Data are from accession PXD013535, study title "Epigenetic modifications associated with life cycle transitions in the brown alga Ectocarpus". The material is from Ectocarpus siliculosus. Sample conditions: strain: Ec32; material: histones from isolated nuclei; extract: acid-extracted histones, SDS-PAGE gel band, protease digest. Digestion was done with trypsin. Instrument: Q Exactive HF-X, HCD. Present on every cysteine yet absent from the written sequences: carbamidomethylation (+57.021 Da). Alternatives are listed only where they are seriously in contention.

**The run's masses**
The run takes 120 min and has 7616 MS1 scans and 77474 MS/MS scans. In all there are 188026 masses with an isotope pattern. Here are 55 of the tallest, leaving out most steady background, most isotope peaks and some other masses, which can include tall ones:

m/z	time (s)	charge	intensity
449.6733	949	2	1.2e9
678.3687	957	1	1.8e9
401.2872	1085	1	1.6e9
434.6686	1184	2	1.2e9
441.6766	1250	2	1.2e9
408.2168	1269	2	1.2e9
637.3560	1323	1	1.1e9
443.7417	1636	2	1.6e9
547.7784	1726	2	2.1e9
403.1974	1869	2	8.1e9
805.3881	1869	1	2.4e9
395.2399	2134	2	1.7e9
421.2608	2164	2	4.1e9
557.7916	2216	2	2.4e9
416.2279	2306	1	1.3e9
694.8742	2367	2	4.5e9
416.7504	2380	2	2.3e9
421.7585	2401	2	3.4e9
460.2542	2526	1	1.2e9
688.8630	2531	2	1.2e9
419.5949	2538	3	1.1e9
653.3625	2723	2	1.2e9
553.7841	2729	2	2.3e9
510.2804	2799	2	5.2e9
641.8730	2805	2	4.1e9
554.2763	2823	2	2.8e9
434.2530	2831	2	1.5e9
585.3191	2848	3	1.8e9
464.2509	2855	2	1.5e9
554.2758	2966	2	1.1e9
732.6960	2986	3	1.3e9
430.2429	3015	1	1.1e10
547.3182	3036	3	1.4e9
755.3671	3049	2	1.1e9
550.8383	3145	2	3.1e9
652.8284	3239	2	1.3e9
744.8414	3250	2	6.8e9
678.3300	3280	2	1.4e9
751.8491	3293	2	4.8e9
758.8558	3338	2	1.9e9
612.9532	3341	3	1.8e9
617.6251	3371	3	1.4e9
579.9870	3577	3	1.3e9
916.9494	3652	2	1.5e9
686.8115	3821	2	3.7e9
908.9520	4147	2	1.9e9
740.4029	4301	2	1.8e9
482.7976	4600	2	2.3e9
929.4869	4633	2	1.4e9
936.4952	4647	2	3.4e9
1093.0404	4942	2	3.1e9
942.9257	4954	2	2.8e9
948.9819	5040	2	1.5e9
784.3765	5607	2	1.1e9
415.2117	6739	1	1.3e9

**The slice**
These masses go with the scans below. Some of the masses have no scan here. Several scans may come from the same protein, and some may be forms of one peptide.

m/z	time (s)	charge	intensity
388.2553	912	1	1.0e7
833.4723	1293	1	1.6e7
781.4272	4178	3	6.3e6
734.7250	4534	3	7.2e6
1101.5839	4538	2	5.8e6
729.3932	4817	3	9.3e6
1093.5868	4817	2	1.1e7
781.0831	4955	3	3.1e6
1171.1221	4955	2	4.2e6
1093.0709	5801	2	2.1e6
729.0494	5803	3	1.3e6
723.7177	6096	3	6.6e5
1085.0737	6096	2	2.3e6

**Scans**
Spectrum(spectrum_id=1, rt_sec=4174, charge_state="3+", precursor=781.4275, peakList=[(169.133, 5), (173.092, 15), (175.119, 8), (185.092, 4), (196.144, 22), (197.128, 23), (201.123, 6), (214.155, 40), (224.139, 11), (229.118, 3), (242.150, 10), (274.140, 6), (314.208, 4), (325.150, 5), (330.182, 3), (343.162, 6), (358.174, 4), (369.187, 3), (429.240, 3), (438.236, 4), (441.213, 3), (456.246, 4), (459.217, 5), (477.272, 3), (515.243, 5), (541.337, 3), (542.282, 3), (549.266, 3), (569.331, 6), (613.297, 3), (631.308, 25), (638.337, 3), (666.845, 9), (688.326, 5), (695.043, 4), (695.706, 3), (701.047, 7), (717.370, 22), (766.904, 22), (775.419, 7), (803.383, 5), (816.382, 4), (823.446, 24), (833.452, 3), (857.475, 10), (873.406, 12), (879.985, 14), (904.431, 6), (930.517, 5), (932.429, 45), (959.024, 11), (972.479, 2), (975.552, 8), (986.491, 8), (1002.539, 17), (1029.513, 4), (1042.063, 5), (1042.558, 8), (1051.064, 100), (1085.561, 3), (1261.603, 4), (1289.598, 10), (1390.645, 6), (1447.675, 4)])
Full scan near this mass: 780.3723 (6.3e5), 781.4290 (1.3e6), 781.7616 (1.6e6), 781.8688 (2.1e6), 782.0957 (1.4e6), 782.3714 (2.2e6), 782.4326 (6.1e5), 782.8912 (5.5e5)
Sequence: QLPSGTLLVTGPYSVNGVPMRR, probability 99%
Protein: 60S ribosomal protein L6 (Esi_0055_0025, D7G468)
Fragment assignments: y1 175.12, y11++ 638.34, y12++ 666.85, y13++ 717.37, y14++ 766.90, y15++ 823.45, y16++ 879.99, y17++ 930.52, y18++ 959.02, y19++ 1002.54, y20++ 1051.06, y20+++ 701.05, b2 242.15, y4-NH3 542.28, y8-NH3++ 456.25, y20-H2O++ 1042.06, y20-NH3++ 1042.56, b2-H2O 224.14, a2 214.16, prec-H2O+++ 775.42, int. VP-CO 169.13, int. PS 185.09, int. VP 197.13, int. VT 201.12, int. LVT 314.21, int. PSGT 343.16, int. SVNG 358.17, int. PSGTLL 569.33

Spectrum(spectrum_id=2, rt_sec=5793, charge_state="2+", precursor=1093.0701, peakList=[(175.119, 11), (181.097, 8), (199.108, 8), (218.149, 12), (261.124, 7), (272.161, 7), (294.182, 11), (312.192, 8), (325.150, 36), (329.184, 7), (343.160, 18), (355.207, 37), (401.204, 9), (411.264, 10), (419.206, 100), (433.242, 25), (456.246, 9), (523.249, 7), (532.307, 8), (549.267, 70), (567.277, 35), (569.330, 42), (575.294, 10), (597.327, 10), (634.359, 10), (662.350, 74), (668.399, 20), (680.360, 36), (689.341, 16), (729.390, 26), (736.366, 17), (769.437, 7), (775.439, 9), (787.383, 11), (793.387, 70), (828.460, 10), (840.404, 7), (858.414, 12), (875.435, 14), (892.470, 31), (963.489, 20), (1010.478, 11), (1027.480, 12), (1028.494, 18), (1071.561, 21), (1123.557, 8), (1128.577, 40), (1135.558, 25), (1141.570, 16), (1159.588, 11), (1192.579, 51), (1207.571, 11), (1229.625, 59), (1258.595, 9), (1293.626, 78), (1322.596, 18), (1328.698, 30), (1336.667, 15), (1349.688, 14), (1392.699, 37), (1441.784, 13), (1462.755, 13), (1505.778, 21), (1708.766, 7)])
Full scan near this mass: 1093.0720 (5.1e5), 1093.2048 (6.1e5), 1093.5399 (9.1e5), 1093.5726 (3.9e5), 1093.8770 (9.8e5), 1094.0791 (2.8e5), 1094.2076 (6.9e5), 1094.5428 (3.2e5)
Sequence: (pyro)-QLPSGTLLVTGPYSVNGVPM(ox)R, probability 99%
Protein: 60S ribosomal protein L6 (Esi_0055_0025, D7G468)
Fragment assignments: y1 175.12, y3 419.21, y5 575.29, y6 689.34, y8 875.44, y10 1135.56, y11 1192.58, y12 1293.63, y13 1392.70, y14 1505.78, b6 567.28, b7 680.36, y3-CH4SO 355.21, y8-NH3 858.41, y10-CH4SO 1071.56, y11-CH4SO 1128.58, y12-CH4SO 1229.63, y13-CH4SO 1328.70, y14-CH4SO 1441.78, b6-H2O 549.27, b7-H2O 662.35, b8-H2O 775.44, a3 294.18, int. PY 261.12, int. PSGT 343.16, int. PSGTL 456.25, int. PSGTLL 569.33
Looks chimeric with: LASEIDSAASTLPTIVADSLDDEAVGGM(ox)VSQAK (3+), giving y2 218.15, b3 272.16, b4 401.20, y4 433.24, y5 532.31, y7 736.37, b8 787.38, y8 793.39, y10 963.49, b12 1159.59, y13 1322.60, y17 1708.77

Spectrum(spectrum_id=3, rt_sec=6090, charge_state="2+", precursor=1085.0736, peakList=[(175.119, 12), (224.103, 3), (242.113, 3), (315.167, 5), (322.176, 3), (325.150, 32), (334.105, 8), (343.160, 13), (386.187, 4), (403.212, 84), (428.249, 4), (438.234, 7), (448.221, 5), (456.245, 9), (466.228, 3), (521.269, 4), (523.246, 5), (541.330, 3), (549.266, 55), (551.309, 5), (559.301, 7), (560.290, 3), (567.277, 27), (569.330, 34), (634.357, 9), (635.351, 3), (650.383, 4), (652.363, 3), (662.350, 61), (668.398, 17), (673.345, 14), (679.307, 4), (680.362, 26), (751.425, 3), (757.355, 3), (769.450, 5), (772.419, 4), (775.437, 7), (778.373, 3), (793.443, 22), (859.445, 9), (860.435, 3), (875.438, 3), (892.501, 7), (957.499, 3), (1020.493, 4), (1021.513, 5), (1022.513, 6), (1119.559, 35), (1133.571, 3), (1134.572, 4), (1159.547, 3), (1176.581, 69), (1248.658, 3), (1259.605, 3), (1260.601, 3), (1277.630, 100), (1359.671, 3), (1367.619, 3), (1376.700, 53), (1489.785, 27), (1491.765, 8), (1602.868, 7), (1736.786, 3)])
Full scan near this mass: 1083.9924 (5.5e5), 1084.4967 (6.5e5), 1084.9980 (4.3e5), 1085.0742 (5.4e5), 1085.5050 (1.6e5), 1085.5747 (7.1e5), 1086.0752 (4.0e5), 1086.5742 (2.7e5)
Relative to scan 2, the neutral mass is about 15.99 Da lighter. Shared peaks include scan 2's b6, b7 and y1. Moved by the same mass: that scan's y3 to 403.21, y5 to 559.30, y6 to 673.35, y8 to 859.45, y10 to 1119.56.
Sequence: (pyro)-QLPSGTLLVTGPYSVNGVPMR, probability 99%
Protein: 60S ribosomal protein L6 (Esi_0055_0025, D7G468)
Fragment assignments: y1 175.12, y3 403.21, y5 559.30, y6 673.35, y7 772.42, y8 859.45, y9 1022.51, y10 1119.56, y11 1176.58, y12 1277.63, y13 1376.70, y14 1489.79, y15 1602.87, b3 322.18, b5 466.23, b6 567.28, b7 680.36, b8 793.44, y3-NH3 386.19, y11-NH3 1159.55, y12-NH3 1260.60, y13-NH3 1359.67, b5-H2O 448.22, b6-H2O 549.27, b7-H2O 662.35, b8-H2O 775.44, a5 438.23, a7 652.36, int. PSG-H2O 224.10, int. PSG 242.11, int. PSGT 343.16, int. PSGTL 456.25, int. PSGTLL 569.33

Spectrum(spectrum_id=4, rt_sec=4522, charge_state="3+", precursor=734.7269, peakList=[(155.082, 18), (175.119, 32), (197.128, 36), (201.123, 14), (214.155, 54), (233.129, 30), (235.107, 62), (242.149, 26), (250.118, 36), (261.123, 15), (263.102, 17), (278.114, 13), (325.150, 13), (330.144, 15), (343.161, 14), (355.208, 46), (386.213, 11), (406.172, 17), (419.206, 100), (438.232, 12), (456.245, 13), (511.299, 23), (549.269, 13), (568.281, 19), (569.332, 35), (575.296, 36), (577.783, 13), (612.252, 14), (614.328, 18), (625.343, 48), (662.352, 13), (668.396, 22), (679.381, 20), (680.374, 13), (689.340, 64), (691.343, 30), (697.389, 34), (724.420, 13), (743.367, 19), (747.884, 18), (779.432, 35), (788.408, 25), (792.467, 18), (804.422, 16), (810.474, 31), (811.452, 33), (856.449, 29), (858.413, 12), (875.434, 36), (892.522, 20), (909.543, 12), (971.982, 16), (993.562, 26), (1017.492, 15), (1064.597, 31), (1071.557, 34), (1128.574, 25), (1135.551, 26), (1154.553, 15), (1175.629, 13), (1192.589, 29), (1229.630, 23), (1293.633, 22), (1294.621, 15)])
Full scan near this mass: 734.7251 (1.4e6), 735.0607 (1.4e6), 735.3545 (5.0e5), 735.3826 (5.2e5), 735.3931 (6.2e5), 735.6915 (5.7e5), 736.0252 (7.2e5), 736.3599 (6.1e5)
Against scan 2, this peptide measures about 17.03 Da heavier. Shared peaks include scan 2's y1, y3, y5, y6, y8, y10, y11 and y12. Moved by the same mass: that scan's b7 to 697.39.
Sequence: QLPSGTLLVTGPYSVNGVPM(ox)R, probability 99%
Protein: 60S ribosomal protein L6 (Esi_0055_0025, D7G468)
Fragment assignments: y1 175.12, y3 419.21, y5 575.30, y6 689.34, y7 788.41, y8 875.43, y8++ 438.23, y10 1135.55, y10++ 568.28, y11 1192.59, y12 1293.63, b2 242.15, b7 697.39, b8 810.47, b9 909.54, y3-CH4SO 355.21, y5-CH4SO 511.30, y6-CH4SO 625.34, y8-NH3 858.41, y10-CH4SO 1071.56, y11-CH4SO 1128.57, y12-CH4SO 1229.63, b7-H2O 679.38, b7-NH3 680.37, b8-H2O 792.47, b9-NH3 892.52, b10-NH3 993.56, a2 214.16, int. GP 155.08, int. VP 197.13, int. VT 201.12, int. PY-CO 233.13, int. PY 261.12, int. PSGT 343.16, int. PSGTL 456.25, int. PSGTLL 569.33

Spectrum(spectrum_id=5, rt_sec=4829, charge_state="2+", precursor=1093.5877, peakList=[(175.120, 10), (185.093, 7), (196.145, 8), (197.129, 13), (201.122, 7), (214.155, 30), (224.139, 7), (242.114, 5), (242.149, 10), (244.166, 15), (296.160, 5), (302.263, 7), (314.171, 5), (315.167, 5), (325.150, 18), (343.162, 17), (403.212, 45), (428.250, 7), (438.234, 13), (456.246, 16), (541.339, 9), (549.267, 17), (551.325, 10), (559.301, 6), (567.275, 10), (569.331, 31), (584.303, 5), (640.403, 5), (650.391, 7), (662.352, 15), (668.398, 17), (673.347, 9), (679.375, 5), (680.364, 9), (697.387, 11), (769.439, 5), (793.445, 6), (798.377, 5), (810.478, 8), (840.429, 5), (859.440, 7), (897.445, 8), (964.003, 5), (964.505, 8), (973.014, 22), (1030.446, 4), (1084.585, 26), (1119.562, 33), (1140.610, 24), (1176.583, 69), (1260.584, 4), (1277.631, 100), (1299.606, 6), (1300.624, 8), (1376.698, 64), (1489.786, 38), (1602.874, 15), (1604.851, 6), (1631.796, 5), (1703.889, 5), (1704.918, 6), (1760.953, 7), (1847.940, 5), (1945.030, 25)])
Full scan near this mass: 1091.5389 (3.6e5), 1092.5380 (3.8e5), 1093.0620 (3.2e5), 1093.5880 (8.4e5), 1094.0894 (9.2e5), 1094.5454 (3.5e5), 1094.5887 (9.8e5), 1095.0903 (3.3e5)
Compared with scan 4, this peptide measures about 16.00 Da lighter. Shared peaks include scan 4's b2, b7, b8 and y1. Moved by the same mass: that scan's y3 to 403.21, y5 to 559.30, y6 to 673.35, y8 to 859.44, y10 to 1119.56.
Sequence: QLPSGTLLVTGPYSVNGVPMR, probability 99%
Protein: 60S ribosomal protein L6 (Esi_0055_0025, D7G468)
Fragment assignments: y1 175.12, y3 403.21, y5 559.30, y6 673.35, y8 859.44, y10 1119.56, y11 1176.58, y12 1277.63, y13 1376.70, y14 1489.79, y15 1602.87, y17 1760.95, y19 1945.03, y19++ 973.01, b2 242.15, b6 584.30, b7 697.39, b8 810.48, y19-H2O++ 964.00, y19-NH3++ 964.51, b2-H2O 224.14, b6-NH3 567.28, b7-H2O 679.38, b7-NH3 680.36, b8-NH3 793.45, a2 214.16, prec-H2O++ 1084.59, int. PS 185.09, int. VP 197.13, int. VT 201.12, int. PSG 242.11, int. PSGT 343.16, int. PSGTL 456.25, int. PSGTLL 569.33

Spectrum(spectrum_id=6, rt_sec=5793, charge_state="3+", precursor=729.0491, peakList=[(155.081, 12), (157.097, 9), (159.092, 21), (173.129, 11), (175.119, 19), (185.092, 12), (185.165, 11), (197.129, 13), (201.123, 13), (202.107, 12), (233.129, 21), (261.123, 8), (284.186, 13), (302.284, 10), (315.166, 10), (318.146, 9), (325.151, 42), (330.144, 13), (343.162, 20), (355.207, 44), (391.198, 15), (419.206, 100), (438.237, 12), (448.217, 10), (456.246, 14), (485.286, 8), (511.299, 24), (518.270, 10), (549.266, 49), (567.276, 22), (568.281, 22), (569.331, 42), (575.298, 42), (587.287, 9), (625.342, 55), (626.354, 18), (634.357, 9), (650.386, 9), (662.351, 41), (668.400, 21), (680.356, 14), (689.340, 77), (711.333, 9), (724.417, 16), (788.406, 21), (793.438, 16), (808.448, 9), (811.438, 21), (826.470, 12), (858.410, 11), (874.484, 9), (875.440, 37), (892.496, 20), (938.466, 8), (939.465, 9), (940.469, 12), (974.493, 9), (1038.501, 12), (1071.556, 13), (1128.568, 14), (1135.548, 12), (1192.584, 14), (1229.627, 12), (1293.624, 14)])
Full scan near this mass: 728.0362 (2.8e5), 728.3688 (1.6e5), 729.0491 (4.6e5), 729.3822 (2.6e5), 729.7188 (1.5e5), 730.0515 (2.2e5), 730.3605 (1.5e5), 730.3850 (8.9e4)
The same neutral mass as scan 2, at another charge and at about the same time. The peaks in common include scan 2's y1, y3, y5, y6, y8, y10, y11 and y12.
Sequence: (pyro)-QLPSGTLLVTGPYSVNGVPM(ox)R, probability 99%
Protein: 60S ribosomal protein L6 (Esi_0055_0025, D7G468)
Fragment assignments: y1 175.12, y3 419.21, y4 518.27, y5 575.30, y6 689.34, y7 788.41, y8 875.44, y9 1038.50, y10 1135.55, y10++ 568.28, y11 1192.58, y12 1293.62, b6 567.28, b7 680.36, b8 793.44, y3-CH4SO 355.21, y5-CH4SO 511.30, y6-CH4SO 625.34, y8-CH4SO 811.44, y8-NH3 858.41, y10-CH4SO 1071.56, y12-CH4SO 1229.63, b4-H2O 391.20, b5-H2O 448.22, b6-H2O 549.27, b7-H2O 662.35, a2 197.13, int. GP 155.08, int. GV 157.10, int. VT-CO 173.13, int. PS 185.09, int. VT 201.12, int. PY-CO 233.13, int. PY 261.12, int. GPY 318.15, int. PSGT 343.16, int. PSGTL 456.25, int. PSGTLL 569.33

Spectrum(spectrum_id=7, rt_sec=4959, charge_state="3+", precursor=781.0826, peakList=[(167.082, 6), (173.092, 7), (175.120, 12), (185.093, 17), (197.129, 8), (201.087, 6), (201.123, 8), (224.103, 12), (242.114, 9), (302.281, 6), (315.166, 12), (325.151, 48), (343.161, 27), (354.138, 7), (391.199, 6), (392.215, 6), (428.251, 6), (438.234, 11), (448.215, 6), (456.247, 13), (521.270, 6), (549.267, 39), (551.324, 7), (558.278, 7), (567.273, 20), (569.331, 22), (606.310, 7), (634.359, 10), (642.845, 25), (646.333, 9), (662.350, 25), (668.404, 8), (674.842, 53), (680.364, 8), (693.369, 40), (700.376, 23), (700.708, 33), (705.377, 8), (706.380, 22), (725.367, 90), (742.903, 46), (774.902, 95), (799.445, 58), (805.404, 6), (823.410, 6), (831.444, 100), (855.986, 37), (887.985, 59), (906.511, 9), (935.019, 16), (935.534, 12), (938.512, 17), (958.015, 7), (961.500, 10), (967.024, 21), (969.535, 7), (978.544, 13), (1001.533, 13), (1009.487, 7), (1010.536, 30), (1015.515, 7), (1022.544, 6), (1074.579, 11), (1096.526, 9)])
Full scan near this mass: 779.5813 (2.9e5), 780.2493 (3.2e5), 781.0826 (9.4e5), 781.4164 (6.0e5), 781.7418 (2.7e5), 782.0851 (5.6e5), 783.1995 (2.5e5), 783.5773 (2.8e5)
Relative to scan 2, this peptide measures about 156.10 Da heavier. Shared peaks include scan 2's b6, b7 and y1.
Sequence: (pyro)-QLPSGTLLVTGPYSVNGVPM(ox)RR, probability 90%
Protein: 60S ribosomal protein L6 (Esi_0055_0025, D7G468)
Fragment assignments: y1 175.12, y11++ 646.33, y12++ 674.84, y13++ 725.37, y14++ 774.90, y15++ 831.44, y16++ 887.99, y17++ 938.51, y18++ 967.02, y19++ 1010.54, y20+++ 706.38, b6 567.27, b7 680.36, y4-NH3 558.28, y12-CH4SO++ 642.85, y13-CH4SO++ 693.37, y14-CH4SO++ 742.90, y15-CH4SO++ 799.45, y16-CH4SO++ 855.99, y17-CH4SO++ 906.51, y18-CH4SO++ 935.02, y18-H2O++ 958.02, y19-CH4SO++ 978.54, y19-H2O++ 1001.53, b4-H2O 391.20, b5-H2O 448.22, b6-H2O 549.27, b7-H2O 662.35, a2 197.13, int. PS-H2O 167.08, int. PS 185.09, int. VT 201.12, int. PSG-H2O 224.10, int. PSG 242.11, int. PSGT 343.16, int. PSGTL 456.25, int. PSGTLL 569.33

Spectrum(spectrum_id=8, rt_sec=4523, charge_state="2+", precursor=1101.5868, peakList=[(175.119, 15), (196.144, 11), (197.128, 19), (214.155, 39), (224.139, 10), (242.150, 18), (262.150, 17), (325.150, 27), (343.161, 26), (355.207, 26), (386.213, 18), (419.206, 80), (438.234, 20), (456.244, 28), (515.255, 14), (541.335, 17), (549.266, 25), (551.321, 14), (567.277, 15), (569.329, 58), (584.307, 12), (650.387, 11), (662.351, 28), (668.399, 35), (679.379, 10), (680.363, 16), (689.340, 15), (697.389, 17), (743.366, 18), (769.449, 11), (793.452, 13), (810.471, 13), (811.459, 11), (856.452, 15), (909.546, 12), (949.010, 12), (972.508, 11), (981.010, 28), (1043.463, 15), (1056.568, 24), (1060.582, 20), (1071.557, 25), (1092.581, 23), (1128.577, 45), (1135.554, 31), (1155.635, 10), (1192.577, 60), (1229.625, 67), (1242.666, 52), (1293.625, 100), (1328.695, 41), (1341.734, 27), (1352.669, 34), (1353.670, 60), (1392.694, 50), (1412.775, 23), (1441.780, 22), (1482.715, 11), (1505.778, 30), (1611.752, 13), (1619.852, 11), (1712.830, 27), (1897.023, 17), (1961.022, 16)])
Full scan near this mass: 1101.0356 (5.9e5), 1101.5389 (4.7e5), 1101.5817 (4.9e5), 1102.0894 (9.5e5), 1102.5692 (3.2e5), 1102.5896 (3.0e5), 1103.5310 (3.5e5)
Same neutral mass as scan 4, at another charge and at about the same time. The peaks in common include scan 4's b8, b9, y1, y3, y6, y10, y11 and y12.
Sequence: QLPSGTLLVTGPYSVNGVPM(ox)R, probability 99%
Protein: 60S ribosomal protein L6 (Esi_0055_0025, D7G468)
Fragment assignments: y1 175.12, y3 419.21, y6 689.34, y10 1135.55, y11 1192.58, y12 1293.63, y13 1392.69, y14 1505.78, y19 1961.02, y19++ 981.01, b2 242.15, b6 584.31, b7 697.39, b8 810.47, b9 909.55, y3-CH4SO 355.21, y10-CH4SO 1071.56, y11-CH4SO 1128.58, y12-CH4SO 1229.63, y13-CH4SO 1328.70, y14-CH4SO 1441.78, y19-CH4SO 1897.02, y19-CH4SO++ 949.01, b2-H2O 224.14, b6-NH3 567.28, b7-H2O 679.38, b7-NH3 680.36, b8-NH3 793.45, a2 214.16, prec-H2O++ 1092.58, int. PSGT 343.16, int. PSGTL 456.24, int. PSGTLL 569.33

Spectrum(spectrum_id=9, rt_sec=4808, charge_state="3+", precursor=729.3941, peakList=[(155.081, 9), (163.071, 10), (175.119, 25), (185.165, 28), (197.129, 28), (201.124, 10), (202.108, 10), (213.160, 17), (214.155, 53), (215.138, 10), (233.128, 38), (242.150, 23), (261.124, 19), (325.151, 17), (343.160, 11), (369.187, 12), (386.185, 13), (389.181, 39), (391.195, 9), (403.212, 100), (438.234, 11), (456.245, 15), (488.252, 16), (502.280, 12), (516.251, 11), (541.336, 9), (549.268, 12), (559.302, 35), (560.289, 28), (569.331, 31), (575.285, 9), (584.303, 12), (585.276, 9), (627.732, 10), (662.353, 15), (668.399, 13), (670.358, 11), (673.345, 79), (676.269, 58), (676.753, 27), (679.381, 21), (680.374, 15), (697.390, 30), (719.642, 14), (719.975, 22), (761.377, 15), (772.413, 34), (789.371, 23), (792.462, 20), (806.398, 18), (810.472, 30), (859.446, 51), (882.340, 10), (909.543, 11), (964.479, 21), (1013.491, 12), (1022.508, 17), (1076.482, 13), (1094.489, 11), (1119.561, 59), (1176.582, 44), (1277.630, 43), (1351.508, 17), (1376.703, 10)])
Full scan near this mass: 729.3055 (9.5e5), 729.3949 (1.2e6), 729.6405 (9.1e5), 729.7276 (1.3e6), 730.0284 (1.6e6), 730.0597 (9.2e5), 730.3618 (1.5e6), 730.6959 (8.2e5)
Same neutral mass as scan 5, in a different charge state and at about the same time. Recurring here: scan 5's y3, y5, y6, y8, y10, y11, y12 and y13.
Sequence: QLPSGTLLVTGPYSVNGVPMR, probability 99%
Protein: 60S ribosomal protein L6 (Esi_0055_0025, D7G468)
Fragment assignments: y1 175.12, y3 403.21, y3++ 202.11, y4 502.28, y5 559.30, y6 673.35, y7 772.41, y8 859.45, y9 1022.51, y10 1119.56, y10++ 560.29, y11 1176.58, y12 1277.63, y13 1376.70, b2 242.15, b6 584.30, b7 697.39, b8 810.47, b9 909.54, y3-NH3 386.19, b7-H2O 679.38, b8-H2O 792.46, a2 214.16, int. GP 155.08, int. LV-CO 185.17, int. VP 197.13, int. VT 201.12, int. LV 213.16, int. TL 215.14, int. PY-CO 233.13, int. PY 261.12, int. PSGT 343.16, int. PSGTL 456.25, int. PSGTLL 569.33

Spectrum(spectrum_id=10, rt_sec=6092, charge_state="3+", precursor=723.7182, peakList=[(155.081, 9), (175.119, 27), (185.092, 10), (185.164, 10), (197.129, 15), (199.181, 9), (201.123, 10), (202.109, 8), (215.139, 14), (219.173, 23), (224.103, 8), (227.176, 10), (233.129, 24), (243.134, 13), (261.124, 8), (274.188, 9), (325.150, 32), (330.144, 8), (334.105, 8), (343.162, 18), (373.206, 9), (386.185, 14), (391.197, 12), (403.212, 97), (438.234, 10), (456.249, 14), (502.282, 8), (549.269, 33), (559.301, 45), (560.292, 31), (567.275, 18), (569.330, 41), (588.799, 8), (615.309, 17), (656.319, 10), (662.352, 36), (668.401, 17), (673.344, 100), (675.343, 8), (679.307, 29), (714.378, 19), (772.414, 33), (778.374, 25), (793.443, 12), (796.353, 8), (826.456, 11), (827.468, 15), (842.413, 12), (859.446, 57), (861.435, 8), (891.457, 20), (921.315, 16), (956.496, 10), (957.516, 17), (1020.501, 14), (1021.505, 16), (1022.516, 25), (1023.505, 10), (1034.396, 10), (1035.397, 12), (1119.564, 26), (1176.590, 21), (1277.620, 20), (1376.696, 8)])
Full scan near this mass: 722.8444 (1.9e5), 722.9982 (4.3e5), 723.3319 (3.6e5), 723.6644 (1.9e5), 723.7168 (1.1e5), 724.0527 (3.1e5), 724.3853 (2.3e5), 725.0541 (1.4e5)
Same neutral mass as scan 3, in a different charge state and at about the same time. The peaks in common include scan 3's y6, y7, y8, y9, y10, y11, y12 and y13.
Sequence: (pyro)-QLPSGTLLVTGPYSVNGVPMR, probability 99%
Protein: 60S ribosomal protein L6 (Esi_0055_0025, D7G468)
Fragment assignments: y1 175.12, y3 403.21, y3++ 202.11, y4 502.28, y5 559.30, y6 673.34, y7 772.41, y8 859.45, y9 1022.52, y10 1119.56, y10++ 560.29, y11 1176.59, y11++ 588.80, y12 1277.62, y13 1376.70, b6 567.28, b8 793.44, y3-NH3 386.19, y4-NH3++ 243.13, y6-NH3 656.32, y8-NH3 842.41, b4-H2O 391.20, b6-H2O 549.27, b7-H2O 662.35, a2 197.13, int. GP 155.08, int. PS 185.09, int. LL-CO 199.18, int. VT 201.12, int. TL 215.14, int. LL 227.18, int. PY-CO 233.13, int. PY 261.12, int. PSGT 343.16, int. PSGTLL 569.33
Looks chimeric with: ADM(ox)VDDEELLELVEM(ox)EVR (3+), giving y2 274.19, b3 334.11, y5 679.31, y6 778.37, y7 891.46, b8 921.32, y8 1020.50, b9 1034.40

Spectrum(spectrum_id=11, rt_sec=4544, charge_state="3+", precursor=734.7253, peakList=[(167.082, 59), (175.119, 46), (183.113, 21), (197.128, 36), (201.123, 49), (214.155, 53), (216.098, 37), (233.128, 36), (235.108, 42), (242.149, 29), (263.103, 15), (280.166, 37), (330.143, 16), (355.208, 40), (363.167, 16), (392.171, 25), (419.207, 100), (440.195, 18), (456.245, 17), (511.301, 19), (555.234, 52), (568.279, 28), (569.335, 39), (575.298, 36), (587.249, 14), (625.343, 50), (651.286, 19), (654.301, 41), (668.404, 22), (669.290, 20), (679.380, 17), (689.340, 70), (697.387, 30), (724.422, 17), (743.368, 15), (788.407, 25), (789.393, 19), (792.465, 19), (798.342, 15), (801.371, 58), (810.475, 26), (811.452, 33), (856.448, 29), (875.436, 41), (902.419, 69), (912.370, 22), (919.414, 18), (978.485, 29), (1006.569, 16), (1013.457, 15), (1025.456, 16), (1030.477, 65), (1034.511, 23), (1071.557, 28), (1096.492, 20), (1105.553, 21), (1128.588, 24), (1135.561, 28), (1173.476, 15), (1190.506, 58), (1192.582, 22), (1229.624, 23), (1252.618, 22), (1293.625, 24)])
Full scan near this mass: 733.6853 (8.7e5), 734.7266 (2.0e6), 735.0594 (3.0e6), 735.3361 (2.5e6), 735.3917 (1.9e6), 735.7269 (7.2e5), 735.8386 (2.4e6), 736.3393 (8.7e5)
Same precursor as scan 4 and at about the same time. Shared peaks include that scan's y5, y6, y7, y8, y10, y10++, y11 and y12.
Sequence: QLPSGTLLVTGPYSVNGVPM(ox)R, probability 99%
Protein: 60S ribosomal protein L6 (Esi_0055_0025, D7G468)
Fragment assignments: y1 175.12, y3 419.21, y5 575.30, y6 689.34, y7 788.41, y8 875.44, y10 1135.56, y10++ 568.28, y11 1192.58, y12 1293.63, b2 242.15, b7 697.39, b8 810.48, y3-CH4SO 355.21, y5-CH4SO 511.30, y6-CH4SO 625.34, y10-CH4SO 1071.56, y12-CH4SO 1229.62, b7-H2O 679.38, b8-H2O 792.47, a2 214.16, int. PSGTL 456.25

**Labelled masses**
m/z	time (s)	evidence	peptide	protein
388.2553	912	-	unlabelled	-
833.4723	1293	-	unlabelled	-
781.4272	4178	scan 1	QLPSGTLLVTGPYSVNGVPMRR	60S ribosomal protein L6 (D7G468)
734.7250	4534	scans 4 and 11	QLPSGTLLVTGPYSVNGVPM(ox)R	60S ribosomal protein L6 (D7G468)
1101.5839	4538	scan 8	QLPSGTLLVTGPYSVNGVPM(ox)R	60S ribosomal protein L6 (D7G468)
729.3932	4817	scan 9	QLPSGTLLVTGPYSVNGVPMR	60S ribosomal protein L6 (D7G468)
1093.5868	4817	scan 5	QLPSGTLLVTGPYSVNGVPMR	60S ribosomal protein L6 (D7G468)
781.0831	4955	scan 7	(pyro)-QLPSGTLLVTGPYSVNGVPM(ox)RR	60S ribosomal protein L6 (D7G468)
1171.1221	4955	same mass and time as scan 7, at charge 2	(pyro)-QLPSGTLLVTGPYSVNGVPM(ox)RR	60S ribosomal protein L6 (D7G468)
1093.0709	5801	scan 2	(pyro)-QLPSGTLLVTGPYSVNGVPM(ox)R	60S ribosomal protein L6 (D7G468)
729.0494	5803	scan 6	(pyro)-QLPSGTLLVTGPYSVNGVPM(ox)R	60S ribosomal protein L6 (D7G468)
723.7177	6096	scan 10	(pyro)-QLPSGTLLVTGPYSVNGVPMR	60S ribosomal protein L6 (D7G468)
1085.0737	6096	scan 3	(pyro)-QLPSGTLLVTGPYSVNGVPMR	60S ribosomal protein L6 (D7G468)

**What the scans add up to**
- Scans 1, 2, 3, 4, 5, 6, 7, 8, 9, 10 and 11: 2 peptides of 60S ribosomal protein L6 (Esi_0055_0025, D7G468). These scans cover residues 61-82 of its 179 residues.